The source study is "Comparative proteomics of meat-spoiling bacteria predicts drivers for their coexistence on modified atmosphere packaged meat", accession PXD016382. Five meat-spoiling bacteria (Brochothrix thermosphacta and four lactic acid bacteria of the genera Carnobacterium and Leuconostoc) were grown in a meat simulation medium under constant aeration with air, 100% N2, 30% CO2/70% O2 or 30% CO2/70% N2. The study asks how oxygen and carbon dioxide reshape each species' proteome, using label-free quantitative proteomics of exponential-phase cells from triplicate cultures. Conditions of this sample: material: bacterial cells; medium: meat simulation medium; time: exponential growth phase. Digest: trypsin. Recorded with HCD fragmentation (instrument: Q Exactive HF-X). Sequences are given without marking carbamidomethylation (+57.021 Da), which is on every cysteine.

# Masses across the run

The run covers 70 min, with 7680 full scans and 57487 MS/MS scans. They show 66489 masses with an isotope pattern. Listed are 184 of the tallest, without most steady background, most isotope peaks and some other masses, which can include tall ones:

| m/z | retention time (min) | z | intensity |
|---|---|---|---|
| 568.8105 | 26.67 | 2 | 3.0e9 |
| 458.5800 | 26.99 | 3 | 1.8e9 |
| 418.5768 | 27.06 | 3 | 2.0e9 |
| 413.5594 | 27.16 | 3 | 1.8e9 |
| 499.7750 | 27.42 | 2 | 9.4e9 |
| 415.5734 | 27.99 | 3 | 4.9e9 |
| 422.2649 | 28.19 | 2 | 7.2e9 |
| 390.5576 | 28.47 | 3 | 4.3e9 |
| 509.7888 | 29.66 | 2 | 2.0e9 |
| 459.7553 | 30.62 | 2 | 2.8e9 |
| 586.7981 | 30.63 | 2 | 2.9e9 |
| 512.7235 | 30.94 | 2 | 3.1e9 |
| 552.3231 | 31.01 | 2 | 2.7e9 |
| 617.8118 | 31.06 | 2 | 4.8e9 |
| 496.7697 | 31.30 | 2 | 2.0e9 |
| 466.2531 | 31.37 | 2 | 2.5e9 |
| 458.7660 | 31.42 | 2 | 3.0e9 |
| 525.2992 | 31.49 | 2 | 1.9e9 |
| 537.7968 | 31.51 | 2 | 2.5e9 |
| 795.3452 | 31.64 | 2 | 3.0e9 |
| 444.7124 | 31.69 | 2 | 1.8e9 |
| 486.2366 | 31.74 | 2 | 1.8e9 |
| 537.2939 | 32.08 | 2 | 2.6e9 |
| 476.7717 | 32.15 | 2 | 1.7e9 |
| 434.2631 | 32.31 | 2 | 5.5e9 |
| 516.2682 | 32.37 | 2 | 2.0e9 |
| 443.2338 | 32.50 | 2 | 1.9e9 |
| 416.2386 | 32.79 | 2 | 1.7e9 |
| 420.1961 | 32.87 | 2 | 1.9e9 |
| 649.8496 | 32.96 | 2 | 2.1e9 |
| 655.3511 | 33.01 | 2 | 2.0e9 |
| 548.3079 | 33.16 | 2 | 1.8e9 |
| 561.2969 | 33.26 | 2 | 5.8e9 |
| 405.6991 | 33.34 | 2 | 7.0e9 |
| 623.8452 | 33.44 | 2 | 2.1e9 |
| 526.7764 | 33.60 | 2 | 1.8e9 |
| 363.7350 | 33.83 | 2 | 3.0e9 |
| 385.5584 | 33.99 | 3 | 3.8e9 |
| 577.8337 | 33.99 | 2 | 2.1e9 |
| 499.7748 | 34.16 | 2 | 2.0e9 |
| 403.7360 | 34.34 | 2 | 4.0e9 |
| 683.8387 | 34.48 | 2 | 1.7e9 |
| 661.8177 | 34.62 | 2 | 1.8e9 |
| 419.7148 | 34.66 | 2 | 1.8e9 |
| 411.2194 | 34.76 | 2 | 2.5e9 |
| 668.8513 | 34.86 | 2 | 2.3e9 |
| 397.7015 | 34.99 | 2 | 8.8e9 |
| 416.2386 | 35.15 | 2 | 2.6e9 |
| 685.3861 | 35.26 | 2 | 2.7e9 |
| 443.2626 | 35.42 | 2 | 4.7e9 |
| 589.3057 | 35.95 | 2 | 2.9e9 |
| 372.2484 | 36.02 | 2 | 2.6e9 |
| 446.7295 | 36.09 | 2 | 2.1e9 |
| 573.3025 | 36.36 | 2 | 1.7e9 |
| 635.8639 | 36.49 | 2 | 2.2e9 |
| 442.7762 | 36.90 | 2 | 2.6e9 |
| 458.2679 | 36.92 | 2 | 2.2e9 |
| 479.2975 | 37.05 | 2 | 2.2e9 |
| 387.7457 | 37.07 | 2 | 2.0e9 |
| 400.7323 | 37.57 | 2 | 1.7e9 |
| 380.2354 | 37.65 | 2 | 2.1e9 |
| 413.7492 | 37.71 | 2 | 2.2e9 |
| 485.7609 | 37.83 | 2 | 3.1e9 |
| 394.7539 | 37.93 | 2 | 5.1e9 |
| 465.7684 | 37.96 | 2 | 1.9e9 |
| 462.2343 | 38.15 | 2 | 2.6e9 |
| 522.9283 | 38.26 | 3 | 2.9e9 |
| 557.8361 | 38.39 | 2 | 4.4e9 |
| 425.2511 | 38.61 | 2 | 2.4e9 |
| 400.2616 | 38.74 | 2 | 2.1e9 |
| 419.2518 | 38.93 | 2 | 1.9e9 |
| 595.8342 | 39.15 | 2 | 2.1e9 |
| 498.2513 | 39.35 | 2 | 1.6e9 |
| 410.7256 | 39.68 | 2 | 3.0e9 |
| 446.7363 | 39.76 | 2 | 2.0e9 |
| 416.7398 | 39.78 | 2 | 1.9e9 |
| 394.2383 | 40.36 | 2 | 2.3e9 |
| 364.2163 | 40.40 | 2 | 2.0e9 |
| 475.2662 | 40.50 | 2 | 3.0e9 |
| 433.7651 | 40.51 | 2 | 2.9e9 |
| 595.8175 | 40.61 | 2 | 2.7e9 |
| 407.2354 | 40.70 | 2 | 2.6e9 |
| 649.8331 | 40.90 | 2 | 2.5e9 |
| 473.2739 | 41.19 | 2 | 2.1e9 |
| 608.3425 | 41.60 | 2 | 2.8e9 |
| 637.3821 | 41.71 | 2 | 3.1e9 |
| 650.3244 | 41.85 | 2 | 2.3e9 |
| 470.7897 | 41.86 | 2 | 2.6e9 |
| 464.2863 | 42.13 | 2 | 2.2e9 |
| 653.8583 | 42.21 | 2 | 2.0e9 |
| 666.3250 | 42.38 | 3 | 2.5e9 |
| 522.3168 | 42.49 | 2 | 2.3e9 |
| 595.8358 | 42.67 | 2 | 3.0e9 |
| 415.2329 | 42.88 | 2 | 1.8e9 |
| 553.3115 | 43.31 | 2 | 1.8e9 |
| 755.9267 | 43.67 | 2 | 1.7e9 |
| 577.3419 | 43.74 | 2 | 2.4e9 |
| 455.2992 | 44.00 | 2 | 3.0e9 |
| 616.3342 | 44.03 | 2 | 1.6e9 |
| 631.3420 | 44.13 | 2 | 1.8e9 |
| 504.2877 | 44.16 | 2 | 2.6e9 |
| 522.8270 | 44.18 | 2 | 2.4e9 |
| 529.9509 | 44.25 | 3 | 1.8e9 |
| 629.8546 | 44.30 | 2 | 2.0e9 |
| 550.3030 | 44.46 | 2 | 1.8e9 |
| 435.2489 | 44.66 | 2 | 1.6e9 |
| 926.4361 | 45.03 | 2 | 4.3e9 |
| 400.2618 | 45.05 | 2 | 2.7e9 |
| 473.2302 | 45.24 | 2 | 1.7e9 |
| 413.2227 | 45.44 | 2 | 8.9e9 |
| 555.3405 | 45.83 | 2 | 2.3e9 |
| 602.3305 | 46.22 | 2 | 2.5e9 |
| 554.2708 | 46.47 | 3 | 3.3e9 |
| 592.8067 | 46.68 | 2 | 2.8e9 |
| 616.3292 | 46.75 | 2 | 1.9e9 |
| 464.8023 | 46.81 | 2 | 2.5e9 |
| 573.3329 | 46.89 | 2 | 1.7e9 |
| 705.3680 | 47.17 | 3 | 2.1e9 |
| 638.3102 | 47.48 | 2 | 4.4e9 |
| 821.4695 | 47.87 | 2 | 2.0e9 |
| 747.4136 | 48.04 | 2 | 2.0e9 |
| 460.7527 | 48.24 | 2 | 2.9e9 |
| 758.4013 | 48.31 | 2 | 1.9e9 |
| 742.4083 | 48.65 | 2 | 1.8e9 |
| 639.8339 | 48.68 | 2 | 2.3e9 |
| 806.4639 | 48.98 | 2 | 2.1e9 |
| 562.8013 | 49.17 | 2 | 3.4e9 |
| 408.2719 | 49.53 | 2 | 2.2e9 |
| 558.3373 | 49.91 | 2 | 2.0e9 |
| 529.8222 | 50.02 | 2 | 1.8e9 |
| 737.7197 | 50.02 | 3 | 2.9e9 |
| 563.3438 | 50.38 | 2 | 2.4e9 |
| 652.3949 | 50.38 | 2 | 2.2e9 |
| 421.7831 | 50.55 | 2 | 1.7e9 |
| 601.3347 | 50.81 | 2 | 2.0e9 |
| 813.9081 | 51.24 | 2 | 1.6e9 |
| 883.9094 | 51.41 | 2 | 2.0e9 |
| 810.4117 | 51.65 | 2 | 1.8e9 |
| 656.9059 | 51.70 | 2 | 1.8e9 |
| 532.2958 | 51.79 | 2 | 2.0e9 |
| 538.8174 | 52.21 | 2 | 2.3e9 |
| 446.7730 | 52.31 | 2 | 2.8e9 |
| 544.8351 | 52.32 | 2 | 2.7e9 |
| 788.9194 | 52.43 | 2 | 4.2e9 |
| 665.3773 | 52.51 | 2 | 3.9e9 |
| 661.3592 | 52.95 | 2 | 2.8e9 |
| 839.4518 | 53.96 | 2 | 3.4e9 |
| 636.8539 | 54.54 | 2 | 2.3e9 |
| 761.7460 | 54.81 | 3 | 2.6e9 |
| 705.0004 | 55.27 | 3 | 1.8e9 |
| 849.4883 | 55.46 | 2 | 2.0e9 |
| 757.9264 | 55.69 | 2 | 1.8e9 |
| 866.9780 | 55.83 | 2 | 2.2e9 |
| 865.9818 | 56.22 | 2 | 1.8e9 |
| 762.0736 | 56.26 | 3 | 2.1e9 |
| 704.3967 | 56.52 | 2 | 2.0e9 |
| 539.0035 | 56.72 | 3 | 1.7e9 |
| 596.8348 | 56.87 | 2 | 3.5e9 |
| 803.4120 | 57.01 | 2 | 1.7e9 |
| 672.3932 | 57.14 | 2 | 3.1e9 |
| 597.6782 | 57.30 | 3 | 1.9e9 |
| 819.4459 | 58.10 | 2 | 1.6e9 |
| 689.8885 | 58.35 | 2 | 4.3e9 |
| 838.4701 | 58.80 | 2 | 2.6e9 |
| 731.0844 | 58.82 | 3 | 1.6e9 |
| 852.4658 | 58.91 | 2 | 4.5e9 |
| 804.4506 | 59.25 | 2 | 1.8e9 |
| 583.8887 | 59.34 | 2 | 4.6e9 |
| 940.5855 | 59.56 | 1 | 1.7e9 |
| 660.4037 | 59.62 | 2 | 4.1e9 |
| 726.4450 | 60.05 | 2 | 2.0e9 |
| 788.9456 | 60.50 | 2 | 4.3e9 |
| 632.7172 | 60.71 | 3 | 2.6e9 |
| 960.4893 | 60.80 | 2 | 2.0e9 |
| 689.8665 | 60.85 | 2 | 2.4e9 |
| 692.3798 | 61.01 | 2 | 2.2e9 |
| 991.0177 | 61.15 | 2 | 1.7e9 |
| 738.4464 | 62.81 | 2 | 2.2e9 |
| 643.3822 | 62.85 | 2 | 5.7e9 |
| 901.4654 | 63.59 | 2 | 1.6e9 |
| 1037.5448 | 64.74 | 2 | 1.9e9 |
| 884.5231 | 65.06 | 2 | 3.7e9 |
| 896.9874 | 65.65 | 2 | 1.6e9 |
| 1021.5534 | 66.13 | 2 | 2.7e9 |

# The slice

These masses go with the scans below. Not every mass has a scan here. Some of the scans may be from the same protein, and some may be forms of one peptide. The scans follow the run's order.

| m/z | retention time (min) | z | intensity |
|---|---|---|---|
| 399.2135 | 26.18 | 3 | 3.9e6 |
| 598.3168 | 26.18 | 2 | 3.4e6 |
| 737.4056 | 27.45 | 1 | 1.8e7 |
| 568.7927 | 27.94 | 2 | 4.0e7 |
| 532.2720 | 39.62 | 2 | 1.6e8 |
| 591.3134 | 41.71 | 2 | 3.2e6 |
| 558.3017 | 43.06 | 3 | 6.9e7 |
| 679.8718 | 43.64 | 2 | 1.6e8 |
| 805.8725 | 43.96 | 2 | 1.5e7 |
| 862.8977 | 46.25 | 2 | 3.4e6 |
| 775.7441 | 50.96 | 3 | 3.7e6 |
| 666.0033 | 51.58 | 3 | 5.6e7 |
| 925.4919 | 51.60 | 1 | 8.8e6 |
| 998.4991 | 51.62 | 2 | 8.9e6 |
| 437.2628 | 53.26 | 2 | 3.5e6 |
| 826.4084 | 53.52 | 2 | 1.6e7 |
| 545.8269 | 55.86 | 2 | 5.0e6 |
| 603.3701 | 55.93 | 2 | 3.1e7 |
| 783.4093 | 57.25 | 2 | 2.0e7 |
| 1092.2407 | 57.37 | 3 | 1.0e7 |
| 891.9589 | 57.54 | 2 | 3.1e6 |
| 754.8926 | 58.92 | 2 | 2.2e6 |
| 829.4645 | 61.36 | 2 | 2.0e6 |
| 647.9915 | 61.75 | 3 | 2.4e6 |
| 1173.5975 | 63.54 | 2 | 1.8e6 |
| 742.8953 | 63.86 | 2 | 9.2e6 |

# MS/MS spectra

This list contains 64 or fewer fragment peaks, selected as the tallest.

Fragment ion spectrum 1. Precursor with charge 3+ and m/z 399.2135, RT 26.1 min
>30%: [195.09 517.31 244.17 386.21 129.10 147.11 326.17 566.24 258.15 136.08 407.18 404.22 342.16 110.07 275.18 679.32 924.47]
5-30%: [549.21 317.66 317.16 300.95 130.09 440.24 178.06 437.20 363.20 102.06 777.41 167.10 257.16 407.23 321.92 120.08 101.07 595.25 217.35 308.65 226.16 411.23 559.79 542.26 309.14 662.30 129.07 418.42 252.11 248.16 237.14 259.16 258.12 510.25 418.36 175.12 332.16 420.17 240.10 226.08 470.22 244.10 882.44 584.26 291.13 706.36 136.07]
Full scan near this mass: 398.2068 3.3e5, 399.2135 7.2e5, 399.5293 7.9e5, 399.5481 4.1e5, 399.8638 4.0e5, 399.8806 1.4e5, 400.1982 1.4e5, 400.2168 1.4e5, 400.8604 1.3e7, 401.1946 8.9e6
Assignments: y1 +K = 147.11 | y2 +Q = 275.18 | y3 +E = 404.22 | y4 +I = 517.31 | y4++ = 259.16 | b4 = 437.20 | b5 +E = 566.24 | b6 +L = 679.32 | y1-H2O = 129.10 | y1-NH3 = 130.09 | y2-H2O = 257.16 | y2-NH3 = 258.15 | y3-H2O = 386.21 | b3-H2O = 291.13 | b4-NH3 = 420.17 | b5-NH3 = 549.21 | b6-NH3 = 662.30 | immonium Q = 101.07 | immonium E = 102.06 | immonium H = 110.07
Top candidate: GNHQELIEQK
Probability correct: 0.95
Source protein: ABC transporter ATP-binding protein (BTBSAS_160006, A0A1D2L2S1)

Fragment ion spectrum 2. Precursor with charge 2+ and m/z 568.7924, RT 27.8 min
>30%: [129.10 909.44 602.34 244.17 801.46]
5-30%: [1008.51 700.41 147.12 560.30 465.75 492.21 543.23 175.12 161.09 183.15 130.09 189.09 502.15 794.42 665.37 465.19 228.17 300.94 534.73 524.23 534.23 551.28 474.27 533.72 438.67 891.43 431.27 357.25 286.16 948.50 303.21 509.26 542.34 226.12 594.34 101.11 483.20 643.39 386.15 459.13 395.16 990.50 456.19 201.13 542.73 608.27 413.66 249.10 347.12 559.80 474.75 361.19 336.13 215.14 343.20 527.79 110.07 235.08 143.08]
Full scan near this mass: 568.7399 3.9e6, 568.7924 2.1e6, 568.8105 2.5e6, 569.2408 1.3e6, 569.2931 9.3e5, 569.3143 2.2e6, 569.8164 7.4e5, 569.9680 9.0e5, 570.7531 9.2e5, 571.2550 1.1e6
Assignments: y1 +K = 147.12 | y2 +P = 244.17 | y3 +L = 357.25 | y5 +GQ = 542.34 | y6 +T = 643.39 | y7 +G = 700.41 | y8 +T = 801.46 | y9 +M(+15.99) = 948.50 | y9++ = 474.75 | b2 +TS = 189.09 | b3 +M(+15.99) = 336.13 | y1-H2O = 129.10 | y1-NH3 = 130.09 | y9-H2O++ = 465.75 | y10-H2O++ = 509.26 | a2 = 161.09 | immonium K = 101.11
Top candidate: TSM(+15.99)TGTGQLPK
Probability correct: 0.99
Source protein: Serine--tRNA ligase (serS, A0A1D2L135)
Apparently also in the isolation window: KVDEAYGAGVK/2 at m/z 568.81, with b2 = 228.17 | y3 = 303.21 | b3 = 343.20 | y5 = 431.27 | y6 = 594.34 | y7 = 665.37 | y8 = 794.42 | b9 = 891.43 | y9 = 909.44 | b10 = 990.50 | y10 = 1008.51

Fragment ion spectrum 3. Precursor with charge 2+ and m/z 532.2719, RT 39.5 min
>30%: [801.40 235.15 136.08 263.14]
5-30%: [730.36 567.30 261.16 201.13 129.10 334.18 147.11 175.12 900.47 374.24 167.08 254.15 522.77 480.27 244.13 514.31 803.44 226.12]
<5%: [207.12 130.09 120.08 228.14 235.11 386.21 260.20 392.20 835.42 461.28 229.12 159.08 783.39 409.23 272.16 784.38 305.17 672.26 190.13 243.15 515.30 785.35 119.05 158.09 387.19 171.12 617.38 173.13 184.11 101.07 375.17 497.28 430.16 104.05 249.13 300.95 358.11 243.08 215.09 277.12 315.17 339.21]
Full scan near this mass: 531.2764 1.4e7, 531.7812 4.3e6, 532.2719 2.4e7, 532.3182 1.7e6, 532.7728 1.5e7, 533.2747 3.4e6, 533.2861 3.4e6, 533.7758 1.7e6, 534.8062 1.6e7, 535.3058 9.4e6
Assignments: y1 +R = 175.12 | y3 +SF = 409.23 | y4 +A = 480.27 | y5 +S = 567.30 | y6 +Y = 730.36 | y7 +A = 801.40 | y8 +V = 900.47 | b2 +YV = 263.14 | b3 +A = 334.18 | y1-NH3 = 158.09 | y2-NH3 = 305.17 | y3-NH3 = 392.20 | y7-H2O = 783.39 | y7-NH3 = 784.38 | a2 = 235.15 | SA internal = 159.08 | VA internal = 171.12 | AY-CO internal = 207.12 | AY internal = 235.11 | immonium F = 120.08 | immonium Y = 136.08
Top candidate: YVAYSASFR
Probability correct: 0.99
Source protein: Serine--tRNA ligase (serS, A0A1D2L135)

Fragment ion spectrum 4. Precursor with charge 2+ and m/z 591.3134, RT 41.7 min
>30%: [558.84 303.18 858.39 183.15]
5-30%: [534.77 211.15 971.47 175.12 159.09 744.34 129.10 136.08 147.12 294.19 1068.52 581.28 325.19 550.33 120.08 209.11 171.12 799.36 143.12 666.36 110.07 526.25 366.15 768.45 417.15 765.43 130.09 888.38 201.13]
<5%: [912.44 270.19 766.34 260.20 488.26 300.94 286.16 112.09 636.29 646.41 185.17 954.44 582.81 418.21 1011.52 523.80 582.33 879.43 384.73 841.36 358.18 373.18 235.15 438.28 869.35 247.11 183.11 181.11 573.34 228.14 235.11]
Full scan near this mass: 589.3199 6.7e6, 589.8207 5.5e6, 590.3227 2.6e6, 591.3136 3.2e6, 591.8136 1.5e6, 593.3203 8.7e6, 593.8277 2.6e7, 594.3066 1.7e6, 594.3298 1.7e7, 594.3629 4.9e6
Assignments: y1 +R = 175.12 | y2 +Q = 303.18 | y3 +D = 418.21 | y4 +Y = 581.28 | y5 +Y = 744.34 | y6 +N = 858.39 | y7 +L = 971.47 | y8 +P = 1068.52 | y8++ = 534.77 | b2 +LP = 211.15 | b4 +LN = 438.28 | b7 +YYD = 879.43 | y2-NH3 = 286.16 | y6-NH3 = 841.36 | y7-NH3 = 954.44 | y8-NH3++ = 526.25 | a2 = 183.15 | LN internal = 228.14 | PLN internal = 325.19 | PLNY internal = 488.26 | immonium R-NH3 = 112.09 | immonium Y = 136.08
Top candidate: LPLNYYDQR
Probability correct: 0.90
Source protein: ABC transporter ATP-binding protein (BTBSAS_160006, A0A1D2L2S1)

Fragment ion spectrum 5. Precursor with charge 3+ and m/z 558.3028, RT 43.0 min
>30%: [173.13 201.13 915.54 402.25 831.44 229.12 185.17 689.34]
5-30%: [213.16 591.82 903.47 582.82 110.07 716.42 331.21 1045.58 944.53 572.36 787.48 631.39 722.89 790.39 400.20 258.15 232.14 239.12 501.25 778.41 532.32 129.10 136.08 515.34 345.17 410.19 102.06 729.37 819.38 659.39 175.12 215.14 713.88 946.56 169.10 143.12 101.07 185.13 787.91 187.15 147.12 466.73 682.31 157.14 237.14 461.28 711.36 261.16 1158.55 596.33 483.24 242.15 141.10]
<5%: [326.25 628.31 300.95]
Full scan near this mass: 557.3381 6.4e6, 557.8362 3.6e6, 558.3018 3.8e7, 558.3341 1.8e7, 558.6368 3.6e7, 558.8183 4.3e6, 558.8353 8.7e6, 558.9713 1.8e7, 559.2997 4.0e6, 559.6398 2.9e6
Assignments: y1 +R = 175.12 | y2 +G = 232.14 | y3 +V = 331.21 | y4 +A = 402.25 | y5 +L = 515.34 | y6 +G = 572.36 | y7 +S = 659.39 | y8 +G = 716.42 | y9 +N(+0.98) = 831.44 | y10 +I = 944.53 | y11 +T = 1045.58 | y12++ +H = 591.82 | y14++ +YV = 722.89 | b2 +VE = 229.12 | b5 +YVH = 628.31 | b6 +T = 729.37 | b11 = 1158.55 | y12-H2O++ = 582.82 | y14-H2O++ = 713.88 | y15-H2O++ = 778.41 | a2 = 201.13 | LA-CO internal = 157.14 | LA internal = 185.13 | TI-CO internal = 187.15 | TI internal = 215.14 | VH internal = 237.14 | HT internal = 239.12 | GLA internal = 242.15 | SGL internal = 258.15 | YVH internal = 400.20 | YVHT internal = 501.25 | immonium E = 102.06 | immonium H = 110.07 | immonium Y = 136.08
Top candidate: VEYVHTIN(+0.98)GSGLAVGR
Probability correct: 0.99
Source protein: Serine--tRNA ligase (serS, A0A1D2L135)

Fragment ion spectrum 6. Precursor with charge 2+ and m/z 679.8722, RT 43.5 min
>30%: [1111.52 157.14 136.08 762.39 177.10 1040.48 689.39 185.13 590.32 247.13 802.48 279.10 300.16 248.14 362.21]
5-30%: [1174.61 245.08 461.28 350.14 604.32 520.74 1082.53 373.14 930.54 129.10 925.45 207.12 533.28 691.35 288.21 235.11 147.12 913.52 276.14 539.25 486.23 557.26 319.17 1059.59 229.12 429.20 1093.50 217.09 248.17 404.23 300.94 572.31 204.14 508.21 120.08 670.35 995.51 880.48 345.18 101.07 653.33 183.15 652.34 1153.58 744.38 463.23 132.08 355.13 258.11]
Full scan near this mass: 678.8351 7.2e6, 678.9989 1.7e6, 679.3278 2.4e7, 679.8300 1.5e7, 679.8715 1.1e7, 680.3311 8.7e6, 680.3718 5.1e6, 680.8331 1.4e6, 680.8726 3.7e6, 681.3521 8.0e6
Assignments: y1 +K = 147.12 | y2 +T = 248.17 | y3 +N = 362.21 | y4 +V = 461.28 | y5 +E = 590.32 | y6 +V = 689.39 | y7 +L = 802.48 | y8 +Q = 930.54 | y10 +DE = 1174.61 | b2 +AL = 185.13 | b3 +D = 300.16 | b4 +E = 429.20 | b5 +Q = 557.26 | b6 +L = 670.35 | y1-H2O = 129.10 | y3-NH3 = 345.18 | y5-H2O = 572.31 | y8-NH3 = 913.52 | b5-H2O = 539.25 | b6-H2O = 652.34 | a2 = 157.14 | DEQ-H2O internal = 355.13 | DEQ internal = 373.14 | LDEQ internal = 486.23 | immonium Q = 101.07
Top candidate: ALDEQLVEVNTK
Probability correct: 0.99
Source protein: Serine--tRNA ligase (serS, A0A1D2L135)

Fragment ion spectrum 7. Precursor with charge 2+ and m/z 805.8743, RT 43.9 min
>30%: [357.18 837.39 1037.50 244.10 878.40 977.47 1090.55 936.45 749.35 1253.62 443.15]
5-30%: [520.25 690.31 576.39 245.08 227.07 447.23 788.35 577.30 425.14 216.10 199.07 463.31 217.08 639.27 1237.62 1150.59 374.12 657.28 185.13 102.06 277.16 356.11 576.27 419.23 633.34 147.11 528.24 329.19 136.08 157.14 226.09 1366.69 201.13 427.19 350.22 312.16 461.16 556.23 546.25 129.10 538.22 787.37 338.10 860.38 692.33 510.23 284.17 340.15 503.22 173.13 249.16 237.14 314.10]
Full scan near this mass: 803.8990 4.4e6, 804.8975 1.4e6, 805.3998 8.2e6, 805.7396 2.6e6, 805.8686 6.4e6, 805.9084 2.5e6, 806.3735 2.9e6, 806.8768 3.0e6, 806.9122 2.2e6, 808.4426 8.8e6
Assignments: y1 +K = 147.11 | y4 +GNE = 447.23 | y5 +E = 576.27 | y6 +N = 690.31 | y7 +F = 837.39 | y8 +V = 936.45 | y9 +T = 1037.50 | y10 +L = 1150.59 | y11 +S = 1237.62 | b2 +ED = 245.08 | b3 +E = 374.12 | b4 +S = 461.16 | y1-H2O = 129.10 | b2-H2O = 227.07 | b3-H2O = 356.11 | b4-H2O = 443.15 | b5-H2O = 556.23 | b6-H2O = 657.28 | a1 = 102.06 | a2 = 217.08
Top candidate: EDESLTVFNEGNEK
Probability correct: 0.99
Source protein: ABC transporter ATP-binding protein (BTBSAS_160006, A0A1D2L2S1)
Apparently also in the isolation window: NEIYLVEGDSAGGSAK/2 at m/z 805.40, with b2 = 244.10 | b3 = 357.18 | y5 = 419.23 | b4 = 520.25 | y7 = 577.30 | b5 = 633.34 | y8 = 692.33 | y9 = 749.35 | y10 = 878.40 | y11 = 977.47 | y12 = 1090.55 | y13 = 1253.62

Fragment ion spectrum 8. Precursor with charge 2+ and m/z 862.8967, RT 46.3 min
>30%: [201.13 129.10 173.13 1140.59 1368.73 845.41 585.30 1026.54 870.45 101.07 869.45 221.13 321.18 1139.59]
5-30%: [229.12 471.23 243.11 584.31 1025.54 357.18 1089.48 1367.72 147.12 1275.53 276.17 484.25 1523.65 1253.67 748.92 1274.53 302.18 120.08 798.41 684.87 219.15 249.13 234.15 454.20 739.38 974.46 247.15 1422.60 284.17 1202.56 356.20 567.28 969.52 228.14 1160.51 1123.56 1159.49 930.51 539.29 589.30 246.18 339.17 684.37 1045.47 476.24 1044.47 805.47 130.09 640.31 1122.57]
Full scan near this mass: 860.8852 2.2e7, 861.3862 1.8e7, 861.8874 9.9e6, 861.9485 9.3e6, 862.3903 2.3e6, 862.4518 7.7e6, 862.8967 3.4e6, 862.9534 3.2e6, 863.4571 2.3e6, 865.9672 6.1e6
Assignments: y2 +TR = 276.17 | y7 = 845.41 | y8 +E = 974.46 | y9 +D = 1089.48 | y10 +L = 1202.56 | b2 +VF = 247.15 | a2 = 219.15 | immonium F = 120.08
Top candidate: VFEM(+15.99)LDEPDEIDTR
Probability correct: 0.90
Source protein: ABC transporter ATP-binding protein (BTBSAS_160006, A0A1D2L2S1)

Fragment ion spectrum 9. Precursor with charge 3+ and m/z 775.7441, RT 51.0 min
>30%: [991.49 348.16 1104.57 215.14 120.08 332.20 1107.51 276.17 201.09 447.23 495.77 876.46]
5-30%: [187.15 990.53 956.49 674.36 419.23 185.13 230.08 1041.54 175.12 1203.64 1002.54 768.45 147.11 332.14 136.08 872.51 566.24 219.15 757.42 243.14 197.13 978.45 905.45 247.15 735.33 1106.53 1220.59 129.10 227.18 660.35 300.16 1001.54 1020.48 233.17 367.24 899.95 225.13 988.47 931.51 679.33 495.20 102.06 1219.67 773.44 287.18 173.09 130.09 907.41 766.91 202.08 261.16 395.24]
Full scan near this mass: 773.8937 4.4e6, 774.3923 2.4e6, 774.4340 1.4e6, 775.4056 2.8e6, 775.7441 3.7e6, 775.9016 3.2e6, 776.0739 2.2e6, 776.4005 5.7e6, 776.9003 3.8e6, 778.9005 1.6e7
Assignments: y1 +K = 147.11 | y7 = 768.45 | y8 +Y = 931.51 | y15++ = 899.95 | y16++ +L = 956.49 | y18++ +GL = 1041.54 | b2 +EL = 243.14 | b3 +G = 300.16 | y1-H2O = 129.10 | y1-NH3 = 130.09 | b2-H2O = 225.13 | b4-H2O = 395.24 | a1 = 102.06 | a2 = 215.14 | immonium Y = 136.08
Top candidate: ELGLLNNHIEEMYSGHQLVK with an M+1 precursor
Probability correct: 0.90
Source protein: ABC transporter ATP-binding protein (BTBSAS_160006, A0A1D2L2S1)

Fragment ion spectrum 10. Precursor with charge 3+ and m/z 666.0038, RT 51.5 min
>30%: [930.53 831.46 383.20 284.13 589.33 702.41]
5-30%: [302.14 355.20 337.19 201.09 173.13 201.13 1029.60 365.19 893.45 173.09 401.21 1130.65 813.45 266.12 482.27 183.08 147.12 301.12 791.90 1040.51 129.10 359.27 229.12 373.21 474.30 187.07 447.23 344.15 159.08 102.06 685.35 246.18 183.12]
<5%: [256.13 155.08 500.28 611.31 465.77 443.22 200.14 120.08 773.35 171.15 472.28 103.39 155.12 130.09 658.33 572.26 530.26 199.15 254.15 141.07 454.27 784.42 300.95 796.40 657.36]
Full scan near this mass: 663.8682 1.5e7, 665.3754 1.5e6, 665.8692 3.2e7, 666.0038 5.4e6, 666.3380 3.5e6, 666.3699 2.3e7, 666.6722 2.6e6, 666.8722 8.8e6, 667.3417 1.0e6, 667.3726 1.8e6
Assignments: y6 = 796.40 | y7 +P = 893.45 | y7++ = 447.23 | y8 +F = 1040.51 | y13++ = 791.90 | b2 +GE = 187.07 | b3 +N = 301.12 | a2 = 159.08 | immonium E = 102.06 | immonium F = 120.08
Top candidate: GENLGDLEKFPEYDTLR
Probability correct: 0.90
Source protein: Serine--tRNA ligase (serS, A0A1D2L135)

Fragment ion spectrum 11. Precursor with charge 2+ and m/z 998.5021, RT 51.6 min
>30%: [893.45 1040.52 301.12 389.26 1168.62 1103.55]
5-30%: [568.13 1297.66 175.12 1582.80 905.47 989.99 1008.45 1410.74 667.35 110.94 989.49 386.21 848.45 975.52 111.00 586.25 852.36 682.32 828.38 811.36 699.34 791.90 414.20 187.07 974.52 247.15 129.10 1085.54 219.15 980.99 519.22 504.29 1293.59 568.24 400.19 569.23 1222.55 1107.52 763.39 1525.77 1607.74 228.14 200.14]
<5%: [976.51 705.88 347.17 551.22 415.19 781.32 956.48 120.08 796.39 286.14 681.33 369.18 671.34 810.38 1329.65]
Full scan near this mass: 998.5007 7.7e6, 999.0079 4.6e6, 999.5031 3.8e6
The same neutral mass as scan 10, at another charge and at about the same time. The peaks in common include that scan's b2, b3, y6, y7, y8 and y13++.
Assignments: y1 +R = 175.12 | y3 +TL = 389.26 | y4 +D = 504.29 | y5 +Y = 667.35 | y6 +E = 796.39 | y7 +P = 893.45 | y8 +F = 1040.52 | y9 +K = 1168.62 | y10 +E = 1297.66 | y11 +L = 1410.74 | y11++ = 705.88 | y12 +D = 1525.77 | y12++ = 763.39 | y13 +G = 1582.80 | y13++ = 791.90 | y14++ +L = 848.45 | y15++ +N = 905.47 | b2 +GE = 187.07 | b3 +N = 301.12 | b4 +L = 414.20 | b6 +GD = 586.25 | b7 +L = 699.34 | b8 +E = 828.38 | b9 +K = 956.48 | b10 +F = 1103.55 | b12 +PE = 1329.65 | b14 +YD = 1607.74 | b6-H2O = 568.24 | b6-NH3 = 569.23 | b7-H2O = 681.33 | b7-NH3 = 682.32 | b8-H2O = 810.38 | b8-NH3 = 811.36 | b10-H2O = 1085.54 | a4 = 386.21 | a7 = 671.34 | parent-H2O++ = 989.49 | parent-NH3++ = 989.99 | NL-CO internal = 200.14 | NL internal = 228.14 | LGD internal = 286.14 | NLGD internal = 400.19 | GDLE internal = 415.19 | immonium F = 120.08
Top candidate: GENLGDLEKFPEYDTLR
Probability correct: 0.99
Source protein: Serine--tRNA ligase (serS, A0A1D2L135)
Apparently also in the isolation window: FVVDNEADVGVAFDGDGDR/2 at m/z 998.96, with b2 = 247.15 | y3 = 347.17 | y5 = 519.22 | y7 = 781.32 | y8 = 852.36 | y10 = 1008.45 | y11 = 1107.52 | y12 = 1222.55 | y13 = 1293.59

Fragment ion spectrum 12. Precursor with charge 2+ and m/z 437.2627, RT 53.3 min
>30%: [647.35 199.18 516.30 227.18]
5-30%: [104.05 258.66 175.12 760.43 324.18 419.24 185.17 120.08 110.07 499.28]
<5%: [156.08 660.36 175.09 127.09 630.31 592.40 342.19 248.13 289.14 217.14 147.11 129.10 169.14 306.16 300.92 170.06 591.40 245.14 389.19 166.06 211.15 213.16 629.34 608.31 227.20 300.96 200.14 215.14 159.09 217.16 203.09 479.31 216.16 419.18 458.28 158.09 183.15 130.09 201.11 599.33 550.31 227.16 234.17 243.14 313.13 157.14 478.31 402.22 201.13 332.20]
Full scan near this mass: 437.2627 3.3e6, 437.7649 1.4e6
Assignments: y1 +R = 175.12 | y2 +M = 306.16 | y4 +PL = 516.30 | y4++ = 258.66 | y5 +M = 647.35 | y5++ = 324.18 | y6 +I = 760.43 | b2 +LI = 227.18 | y1-NH3 = 158.09 | y2-NH3 = 289.14 | y3-NH3 = 402.22 | y4-NH3 = 499.28 | y5-NH3 = 630.31 | a2 = 199.18 | PL-CO internal = 183.15 | PL internal = 211.15 | IM-CO internal = 217.14 | IM internal = 245.14 | IMP internal = 342.19 | immonium M = 104.05
Top candidate: LIMPLMR
Probability correct: 0.99
Source protein: ABC transporter ATP-binding protein (BTBSAS_160006, A0A1D2L2S1)

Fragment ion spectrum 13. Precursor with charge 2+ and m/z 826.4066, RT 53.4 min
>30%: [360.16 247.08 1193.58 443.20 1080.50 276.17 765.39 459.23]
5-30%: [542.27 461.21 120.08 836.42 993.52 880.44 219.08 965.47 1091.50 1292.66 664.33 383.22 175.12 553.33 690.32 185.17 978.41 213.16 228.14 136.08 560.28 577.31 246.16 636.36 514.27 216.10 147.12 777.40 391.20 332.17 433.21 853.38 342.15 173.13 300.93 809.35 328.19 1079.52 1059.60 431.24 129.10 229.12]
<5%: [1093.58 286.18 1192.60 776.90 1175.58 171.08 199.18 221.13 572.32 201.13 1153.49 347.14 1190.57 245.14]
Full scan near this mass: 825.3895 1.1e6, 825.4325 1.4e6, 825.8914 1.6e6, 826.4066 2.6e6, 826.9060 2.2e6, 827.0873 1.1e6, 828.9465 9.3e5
Assignments: y1 +R = 175.12 | y2 +T = 276.17 | y3 +D = 391.20 | y5 +SV = 577.31 | y6 +S = 664.33 | y7 +T = 765.39 | y8 +A = 836.42 | y9 +E = 965.47 | y10 +D = 1080.50 | y11 +L = 1193.58 | y12 +V = 1292.66 | b2 +DM = 247.08 | b3 +L = 360.16 | b4 +V = 459.23 | b5 +L = 572.32 | y5-NH3 = 560.28 | y11-H2O = 1175.58 | b3-H2O = 342.15 | a2 = 219.08 | a3 = 332.17 | a4 = 431.24 | LV-CO internal = 185.17 | LD-CO internal = 201.13 | LV internal = 213.16 | LD internal = 229.12 | ML internal = 245.14 | VLD internal = 328.19
Top candidate: DMLVLDEATSSVDTR
Probability correct: 0.99
Source protein: ABC transporter ATP-binding protein (BTBSAS_160006, A0A1D2L2S1)

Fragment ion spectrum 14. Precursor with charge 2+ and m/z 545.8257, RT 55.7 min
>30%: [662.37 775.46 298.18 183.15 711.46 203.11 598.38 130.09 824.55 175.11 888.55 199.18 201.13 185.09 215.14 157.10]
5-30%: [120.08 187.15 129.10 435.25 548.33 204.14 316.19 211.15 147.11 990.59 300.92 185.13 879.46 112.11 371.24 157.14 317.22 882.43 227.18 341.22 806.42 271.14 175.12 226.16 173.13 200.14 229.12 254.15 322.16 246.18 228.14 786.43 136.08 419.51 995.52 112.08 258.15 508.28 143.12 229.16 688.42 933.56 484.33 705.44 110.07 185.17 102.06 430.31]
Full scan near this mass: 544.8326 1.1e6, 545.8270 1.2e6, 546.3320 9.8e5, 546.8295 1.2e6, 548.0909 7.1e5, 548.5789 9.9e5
Assignments: y1 +R = 175.12 | y2 +M(+15.99) = 322.16 | y3 +L = 435.25 | y4 +L = 548.33 | y5 +N = 662.37 | y6 +I = 775.46 | y7 +I = 888.55 | b2 +TT = 203.11 | b3 +I = 316.19 | y3-CH4SO = 371.24 | y4-CH4SO = 484.33 | y5-CH4SO = 598.38 | y6-CH4SO = 711.46 | y7-CH4SO = 824.55 | b2-H2O = 185.09 | b3-H2O = 298.18 | a2 = 175.11 | IIN internal = 341.22
Top candidate: TTIINLLM(+15.99)R
Probability correct: 0.85
Also possible: TTLINLLM(+15.99)R (0.15)
The I/L forms fit the peaks equally well.
Source protein: ABC transporter ATP-binding protein (BTBSAS_160006, A0A1D2L2S1)

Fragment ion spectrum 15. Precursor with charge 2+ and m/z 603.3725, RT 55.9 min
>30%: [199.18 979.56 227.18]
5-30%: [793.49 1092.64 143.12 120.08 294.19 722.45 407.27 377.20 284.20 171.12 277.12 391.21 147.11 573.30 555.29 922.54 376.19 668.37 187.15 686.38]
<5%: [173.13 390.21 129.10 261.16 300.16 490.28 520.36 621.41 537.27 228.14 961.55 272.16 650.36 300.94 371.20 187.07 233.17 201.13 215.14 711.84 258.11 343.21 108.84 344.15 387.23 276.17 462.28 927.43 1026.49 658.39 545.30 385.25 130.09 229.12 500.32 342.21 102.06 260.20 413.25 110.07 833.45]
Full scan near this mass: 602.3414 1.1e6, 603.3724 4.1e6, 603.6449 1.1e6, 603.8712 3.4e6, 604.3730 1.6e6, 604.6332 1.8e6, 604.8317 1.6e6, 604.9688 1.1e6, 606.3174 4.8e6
Assignments: y1 +K = 147.11 | y2 +F = 294.19 | y3 +I = 407.27 | y4 +L = 520.36 | y5 +T = 621.41 | y6 +T = 722.45 | y7 +A = 793.49 | y8 +E = 922.54 | y9 +G = 979.56 | y9++ = 490.28 | y10 +L = 1092.64 | b2 +IL = 227.18 | b3 +G = 284.20 | b4 +E = 413.25 | b7 +ATT = 686.38 | y1-H2O = 129.10 | y1-NH3 = 130.09 | y2-H2O = 276.17 | y9-H2O = 961.55 | b7-H2O = 668.37 | a2 = 199.18 | a4 = 385.25 | a7 = 658.39 | LG-CO internal = 143.12 | LG internal = 171.12 | GE internal = 187.07 | TL-CO internal = 187.15 | TL internal = 215.14 | IF-CO internal = 233.17 | GEA internal = 258.11 | IF internal = 261.16 | LGE internal = 300.16 | LGEA internal = 371.20 | ATTL internal = 387.23 | immonium E = 102.06 | immonium F = 120.08
Top candidate: ILGEATTLIFK
Probability correct: 0.99
Source protein: ABC transporter ATP-binding protein (BTBSAS_160006, A0A1D2L2S1)

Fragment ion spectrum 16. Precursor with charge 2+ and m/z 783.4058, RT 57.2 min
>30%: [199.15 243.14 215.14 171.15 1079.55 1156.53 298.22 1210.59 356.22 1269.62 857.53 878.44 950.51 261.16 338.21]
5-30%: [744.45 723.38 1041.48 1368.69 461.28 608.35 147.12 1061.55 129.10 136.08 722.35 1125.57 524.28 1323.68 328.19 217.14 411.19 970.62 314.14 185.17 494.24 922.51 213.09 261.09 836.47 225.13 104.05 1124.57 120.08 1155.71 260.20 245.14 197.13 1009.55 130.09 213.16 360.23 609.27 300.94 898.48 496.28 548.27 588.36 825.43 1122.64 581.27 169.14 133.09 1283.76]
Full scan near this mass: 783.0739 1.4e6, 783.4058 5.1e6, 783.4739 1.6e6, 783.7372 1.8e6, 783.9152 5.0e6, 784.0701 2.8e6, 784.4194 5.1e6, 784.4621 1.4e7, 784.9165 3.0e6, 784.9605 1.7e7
Assignments: y1 +K = 147.12 | y2 +N = 261.16 | y3 +V = 360.23 | y4 +T = 461.28 | y5 +F = 608.35 | y6 +D = 723.38 | y7 +L = 836.47 | y8 +N = 950.51 | y9 +E = 1079.55 | y10 +M = 1210.59 | y11 +L = 1323.68 | b2 +EL = 243.14 | b3 +L = 356.22 | y1-H2O = 129.10 | y1-NH3 = 130.09 | y9-H2O = 1061.55 | b2-H2O = 225.13 | b3-H2O = 338.21 | b7-H2O = 825.43 | a2 = 215.14 | LM-CO internal = 217.14 | LM internal = 245.14 | ME internal = 261.09 | immonium M = 104.05 | immonium F = 120.08
Top candidate: ELLMENLDFTVNK
Probability correct: 0.99
Source protein: ABC transporter ATP-binding protein (BTBSAS_160006, A0A1D2L2S1)

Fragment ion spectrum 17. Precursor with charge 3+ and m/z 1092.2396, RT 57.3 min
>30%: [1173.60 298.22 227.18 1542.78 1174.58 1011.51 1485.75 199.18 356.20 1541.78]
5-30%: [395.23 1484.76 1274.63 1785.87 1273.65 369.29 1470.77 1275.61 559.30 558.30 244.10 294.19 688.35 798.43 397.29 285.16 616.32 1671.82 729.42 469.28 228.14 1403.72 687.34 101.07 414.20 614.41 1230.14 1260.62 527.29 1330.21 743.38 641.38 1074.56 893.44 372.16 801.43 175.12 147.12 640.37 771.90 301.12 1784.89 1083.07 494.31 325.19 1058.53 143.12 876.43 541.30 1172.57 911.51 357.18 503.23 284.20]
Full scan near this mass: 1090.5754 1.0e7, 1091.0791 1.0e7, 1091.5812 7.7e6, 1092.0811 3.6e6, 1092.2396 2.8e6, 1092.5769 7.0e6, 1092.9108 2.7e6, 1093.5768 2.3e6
Assignments: y1 +R = 175.12 | y5 = 614.41 | y9 = 1074.56 | y11 +GE = 1260.62 | y13 +PI = 1470.77 | y18++ = 1011.51 | y21++ +PNI = 1173.60 | y22++ +I = 1230.14 | y23++ +S = 1273.65 | y24++ +L = 1330.21 | y25++ +M(+15.99) = 1403.72 | b2 +LN = 228.14 | b3 +Q = 356.20 | b4 +L = 469.28 | b5 +M(+15.99) = 616.32 | b7-H2O = 798.43 | b8-H2O = 911.51 | b27-NH3++ = 1485.75 | b28-H2O++ = 1541.78 | IPN internal = 325.19 | NQLM(+15.99) internal = 503.23 | PNIPH internal = 559.30 | PNIPHE internal = 688.35 | immonium Q = 101.07
Top candidate: LNQLM(+15.99)LSIPNIPHESTPIGETEDDNIVIR
Probability correct: 0.99
Source protein: Serine--tRNA ligase (serS, A0A1D2L135)

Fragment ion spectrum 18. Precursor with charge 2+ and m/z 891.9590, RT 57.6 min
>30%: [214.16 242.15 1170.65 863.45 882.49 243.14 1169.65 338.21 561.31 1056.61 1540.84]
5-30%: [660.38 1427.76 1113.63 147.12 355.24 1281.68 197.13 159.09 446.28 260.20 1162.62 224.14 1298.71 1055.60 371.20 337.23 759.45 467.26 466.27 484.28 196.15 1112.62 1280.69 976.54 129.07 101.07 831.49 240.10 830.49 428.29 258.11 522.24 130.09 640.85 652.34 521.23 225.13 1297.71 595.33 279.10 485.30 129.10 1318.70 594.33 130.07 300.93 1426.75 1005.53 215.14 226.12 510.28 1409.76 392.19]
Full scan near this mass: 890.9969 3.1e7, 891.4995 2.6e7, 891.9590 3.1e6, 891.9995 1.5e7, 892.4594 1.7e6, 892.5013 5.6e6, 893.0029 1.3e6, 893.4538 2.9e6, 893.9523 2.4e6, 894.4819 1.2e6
Assignments: y7 = 863.45 | y8 +I = 976.54 | y9 +W = 1162.62 | b2 +YD = 279.10 | b3 +I = 392.19 | b4 +E = 521.23 | immonium Q = 101.07 | immonium W = 159.09 | b4 iso1 = 522.24
Top candidate: YDIEVWIPSQNVYR with an M+1 precursor
Probability correct: 0.90
Source protein: Serine--tRNA ligase (serS, A0A1D2L135)

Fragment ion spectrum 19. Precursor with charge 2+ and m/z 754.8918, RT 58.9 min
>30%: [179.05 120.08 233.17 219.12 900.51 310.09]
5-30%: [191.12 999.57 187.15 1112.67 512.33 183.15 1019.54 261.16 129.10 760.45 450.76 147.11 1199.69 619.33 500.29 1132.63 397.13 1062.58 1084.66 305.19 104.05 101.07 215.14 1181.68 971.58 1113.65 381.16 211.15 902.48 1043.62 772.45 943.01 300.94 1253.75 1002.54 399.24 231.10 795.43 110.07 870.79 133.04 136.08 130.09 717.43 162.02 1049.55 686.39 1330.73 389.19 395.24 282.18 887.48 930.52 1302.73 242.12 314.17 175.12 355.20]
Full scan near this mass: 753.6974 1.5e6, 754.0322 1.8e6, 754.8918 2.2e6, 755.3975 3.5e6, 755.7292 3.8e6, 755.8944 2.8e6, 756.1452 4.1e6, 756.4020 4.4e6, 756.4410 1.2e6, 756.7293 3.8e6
Assignments: y1 +C = 179.05 | y2 +M = 310.09 | y3 +S = 397.13 | b3 +RLE = 399.24 | b4 +L = 512.33 | b6 +PY = 772.45 | b7 +Q = 900.51 | b7++ = 450.76 | b8 +V = 999.57 | b8++ = 500.29 | b9 +L = 1112.67 | b10 +S = 1199.69 | b11 +M = 1330.73 | b10-H2O = 1181.68 | a8 = 971.58 | a9 = 1084.66 | PYQ internal = 389.19 | immonium Q = 101.07 | immonium M = 104.05 | immonium C(cam) = 133.04 | immonium Y = 136.08
Top candidate: RLELPYQVLSMC
Probability correct: 0.99
Source protein: Serine--tRNA ligase (serS, A0A1D2L135)

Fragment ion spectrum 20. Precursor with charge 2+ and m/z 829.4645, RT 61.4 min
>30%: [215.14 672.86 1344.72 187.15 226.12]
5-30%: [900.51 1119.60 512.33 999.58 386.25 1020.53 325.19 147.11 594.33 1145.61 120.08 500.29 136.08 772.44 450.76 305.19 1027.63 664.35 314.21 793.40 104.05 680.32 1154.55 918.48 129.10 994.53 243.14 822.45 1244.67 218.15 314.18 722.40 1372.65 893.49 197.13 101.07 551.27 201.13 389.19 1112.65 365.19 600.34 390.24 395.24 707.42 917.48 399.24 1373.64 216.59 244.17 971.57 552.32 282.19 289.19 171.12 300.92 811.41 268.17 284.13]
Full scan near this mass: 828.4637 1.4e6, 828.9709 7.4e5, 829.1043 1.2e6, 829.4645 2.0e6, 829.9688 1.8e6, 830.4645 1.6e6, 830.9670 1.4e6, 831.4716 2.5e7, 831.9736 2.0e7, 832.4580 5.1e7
Assignments: y1 +K = 147.11 | y3 +SM = 365.19 | y4 +W = 551.27 | y5 +E = 680.32 | y6 +I = 793.40 | y8 +NL = 1020.53 | y9 +V = 1119.60 | y11 +PQ = 1344.72 | y11++ = 672.86 | y12++ +V = 722.40 | b2 +TI = 215.14 | b3 +V = 314.21 | y1-H2O = 129.10 | y11-NH3++ = 664.35 | b2-H2O = 197.13 | a2 = 187.15 | PQ internal = 226.12 | IE internal = 243.14 | VPQ internal = 325.19 | PQVNL internal = 552.32 | immonium Q = 101.07 | immonium M = 104.05
Top candidate: TIVPQVNLIEWSMK
Probability correct: 0.99
Source protein: Peptidase M23 domain-containing protein (CNY62_01460, A0A1D2L760)

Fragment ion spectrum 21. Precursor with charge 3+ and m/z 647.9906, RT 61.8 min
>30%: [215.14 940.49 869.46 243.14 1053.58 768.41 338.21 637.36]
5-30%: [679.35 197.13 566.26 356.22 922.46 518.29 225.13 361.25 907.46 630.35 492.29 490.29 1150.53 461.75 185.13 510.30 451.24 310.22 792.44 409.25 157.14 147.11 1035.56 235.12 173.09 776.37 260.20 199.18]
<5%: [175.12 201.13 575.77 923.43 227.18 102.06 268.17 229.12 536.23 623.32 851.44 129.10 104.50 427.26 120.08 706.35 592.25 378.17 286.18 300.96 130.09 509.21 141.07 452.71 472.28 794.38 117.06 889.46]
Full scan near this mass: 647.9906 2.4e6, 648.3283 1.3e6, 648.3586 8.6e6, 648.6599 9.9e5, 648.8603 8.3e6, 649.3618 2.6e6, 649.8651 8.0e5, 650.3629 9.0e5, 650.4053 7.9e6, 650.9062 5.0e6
Assignments: y1 +R = 175.12 | y3 +FE = 451.24 | y4 +D = 566.26 | y5 +L = 679.35 | y6 +I = 792.44 | y7 +D = 907.46 | b2 +PH = 235.12 | b4 +WD = 536.23 | b6 +LG = 706.35 | b10 = 1150.53 | b10++ = 575.77 | y7-H2O = 889.46 | b8-H2O++ = 452.71 | immonium E = 102.06 | immonium F = 120.08
Top candidate: PHWDLGTDLDILDFER
Probability correct: 0.90
Source protein: Serine--tRNA ligase (serS, A0A1D2L135)

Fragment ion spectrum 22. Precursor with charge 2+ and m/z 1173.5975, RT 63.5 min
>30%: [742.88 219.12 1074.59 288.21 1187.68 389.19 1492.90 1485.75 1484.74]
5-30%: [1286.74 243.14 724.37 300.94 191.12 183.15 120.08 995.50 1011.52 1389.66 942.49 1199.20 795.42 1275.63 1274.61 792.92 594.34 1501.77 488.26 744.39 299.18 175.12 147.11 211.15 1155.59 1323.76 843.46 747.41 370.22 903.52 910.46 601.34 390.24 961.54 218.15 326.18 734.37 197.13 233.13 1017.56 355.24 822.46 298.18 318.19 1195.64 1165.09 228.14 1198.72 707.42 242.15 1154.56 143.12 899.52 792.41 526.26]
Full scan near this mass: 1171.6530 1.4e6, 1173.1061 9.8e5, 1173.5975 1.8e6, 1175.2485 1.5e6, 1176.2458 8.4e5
Assignments: y1 +K = 147.11 | y2 +A = 218.15 | y4 +TA = 390.24 | y6 +GF = 594.34 | y7 +L = 707.42 | y8 +D = 822.46 | y11 +CTA = 1154.56 | b2 +LE = 243.14 | b6 = 744.39 | b7 +V = 843.46 | immonium F = 120.08
Top candidate: LELPYQVLSM(+15.99)CTADLGFTAAK with an M+2 precursor
Probability correct: 0.85
Source protein: Serine--tRNA ligase (serS, A0A1D2L135)

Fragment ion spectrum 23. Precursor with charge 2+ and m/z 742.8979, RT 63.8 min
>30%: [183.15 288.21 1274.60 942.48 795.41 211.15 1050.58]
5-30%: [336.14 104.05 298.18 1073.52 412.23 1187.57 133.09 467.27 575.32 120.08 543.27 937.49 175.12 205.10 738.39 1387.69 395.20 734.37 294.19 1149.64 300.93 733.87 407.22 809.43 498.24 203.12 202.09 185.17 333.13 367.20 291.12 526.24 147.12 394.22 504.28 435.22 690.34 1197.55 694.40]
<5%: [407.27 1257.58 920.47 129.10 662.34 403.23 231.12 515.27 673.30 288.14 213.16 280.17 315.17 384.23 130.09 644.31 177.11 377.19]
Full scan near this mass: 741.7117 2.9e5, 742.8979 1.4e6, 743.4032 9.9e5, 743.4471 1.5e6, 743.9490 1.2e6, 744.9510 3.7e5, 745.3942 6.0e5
Assignments: y1 +K = 147.12 | y2 +F = 294.19 | y3 +L = 407.27 | y5 +TW = 694.40 | y6 +D = 809.43 | y7 +Q = 937.49 | y8 +L = 1050.58 | y9 +V = 1149.64 | y9++ = 575.32 | b2 +FG = 205.10 | b3 +M = 336.14 | b4 +V = 435.22 | y1-H2O = 129.10 | y1-NH3 = 130.09 | y7-NH3 = 920.47 | a4 = 407.22 | GMV internal = 288.14 | immonium M = 104.05 | immonium F = 120.08
Top candidate: FGMVLQDTWLFK
Probability correct: 0.99
Source protein: ABC transporter ATP-binding protein (BTBSAS_160006, A0A1D2L2S1)

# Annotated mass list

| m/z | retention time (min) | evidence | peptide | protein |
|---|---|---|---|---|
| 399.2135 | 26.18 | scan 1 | GNHQELIEQK | ABC transporter ATP-binding protein (A0A1D2L2S1) |
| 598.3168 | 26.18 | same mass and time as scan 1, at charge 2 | GNHQELIEQK | ABC transporter ATP-binding protein (A0A1D2L2S1) |
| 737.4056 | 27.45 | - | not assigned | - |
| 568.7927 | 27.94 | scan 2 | TSM(+15.99)TGTGQLPK | serS |
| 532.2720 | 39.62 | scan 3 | YVAYSASFR | serS |
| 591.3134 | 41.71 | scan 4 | LPLNYYDQR | ABC transporter ATP-binding protein (A0A1D2L2S1) |
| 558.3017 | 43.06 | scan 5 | VEYVHTIN(+0.98)GSGLAVGR | serS |
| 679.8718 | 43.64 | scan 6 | ALDEQLVEVNTK | serS |
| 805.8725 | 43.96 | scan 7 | EDESLTVFNEGNEK | ABC transporter ATP-binding protein (A0A1D2L2S1) |
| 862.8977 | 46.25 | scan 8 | VFEM(+15.99)LDEPDEIDTR | ABC transporter ATP-binding protein (A0A1D2L2S1) |
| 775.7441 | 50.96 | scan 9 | ELGLLNNHIEEMYSGHQLVK with an M+1 precursor | ABC transporter ATP-binding protein (A0A1D2L2S1) |
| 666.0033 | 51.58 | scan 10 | GENLGDLEKFPEYDTLR | serS |
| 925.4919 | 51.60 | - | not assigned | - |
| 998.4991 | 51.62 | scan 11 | GENLGDLEKFPEYDTLR | serS |
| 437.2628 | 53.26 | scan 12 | LIMPLMR | ABC transporter ATP-binding protein (A0A1D2L2S1) |
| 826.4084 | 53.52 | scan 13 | DMLVLDEATSSVDTR | ABC transporter ATP-binding protein (A0A1D2L2S1) |
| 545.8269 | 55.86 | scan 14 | TTIINLLM(+15.99)R | ABC transporter ATP-binding protein (A0A1D2L2S1) |
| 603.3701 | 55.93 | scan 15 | ILGEATTLIFK | ABC transporter ATP-binding protein (A0A1D2L2S1) |
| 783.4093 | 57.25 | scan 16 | ELLMENLDFTVNK | ABC transporter ATP-binding protein (A0A1D2L2S1) |
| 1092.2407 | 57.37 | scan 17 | LNQLM(+15.99)LSIPNIPHESTPIGETEDDNIVIR | serS |
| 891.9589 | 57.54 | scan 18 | YDIEVWIPSQNVYR with an M+1 precursor | serS |
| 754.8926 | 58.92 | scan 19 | RLELPYQVLSMC | serS |
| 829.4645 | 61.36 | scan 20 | TIVPQVNLIEWSMK | Peptidase M23 domain-containing protein (A0A1D2L760) |
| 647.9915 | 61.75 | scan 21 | PHWDLGTDLDILDFER | serS |
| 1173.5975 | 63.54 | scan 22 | LELPYQVLSM(+15.99)CTADLGFTAAK with an M+2 precursor | serS |
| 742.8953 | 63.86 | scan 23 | FGMVLQDTWLFK | ABC transporter ATP-binding protein (A0A1D2L2S1) |

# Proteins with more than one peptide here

- Scans 1, 4, 7, 8, 9, 12, 13, 14, 15, 16 and 23: 11 peptides of ABC transporter ATP-binding protein (BTBSAS_160006, A0A1D2L2S1). These scans cover residues 56-66, 127-135, 215-234, 239-252, 266-272, 334-347, 375-387, 402-410, 438-449, 518-532 and 578-587 of its 602 residues.
- Scans 2, 3, 5, 6, 10, 11, 17, 18, 19, 21 and 22: 10 peptides of Serine--tRNA ligase (serS, A0A1D2L135). These scans cover residues 22-38, 85-125, 139-154, 203-213, 254-262, 312-333, 335-348 and 376-391 of its 424 residues.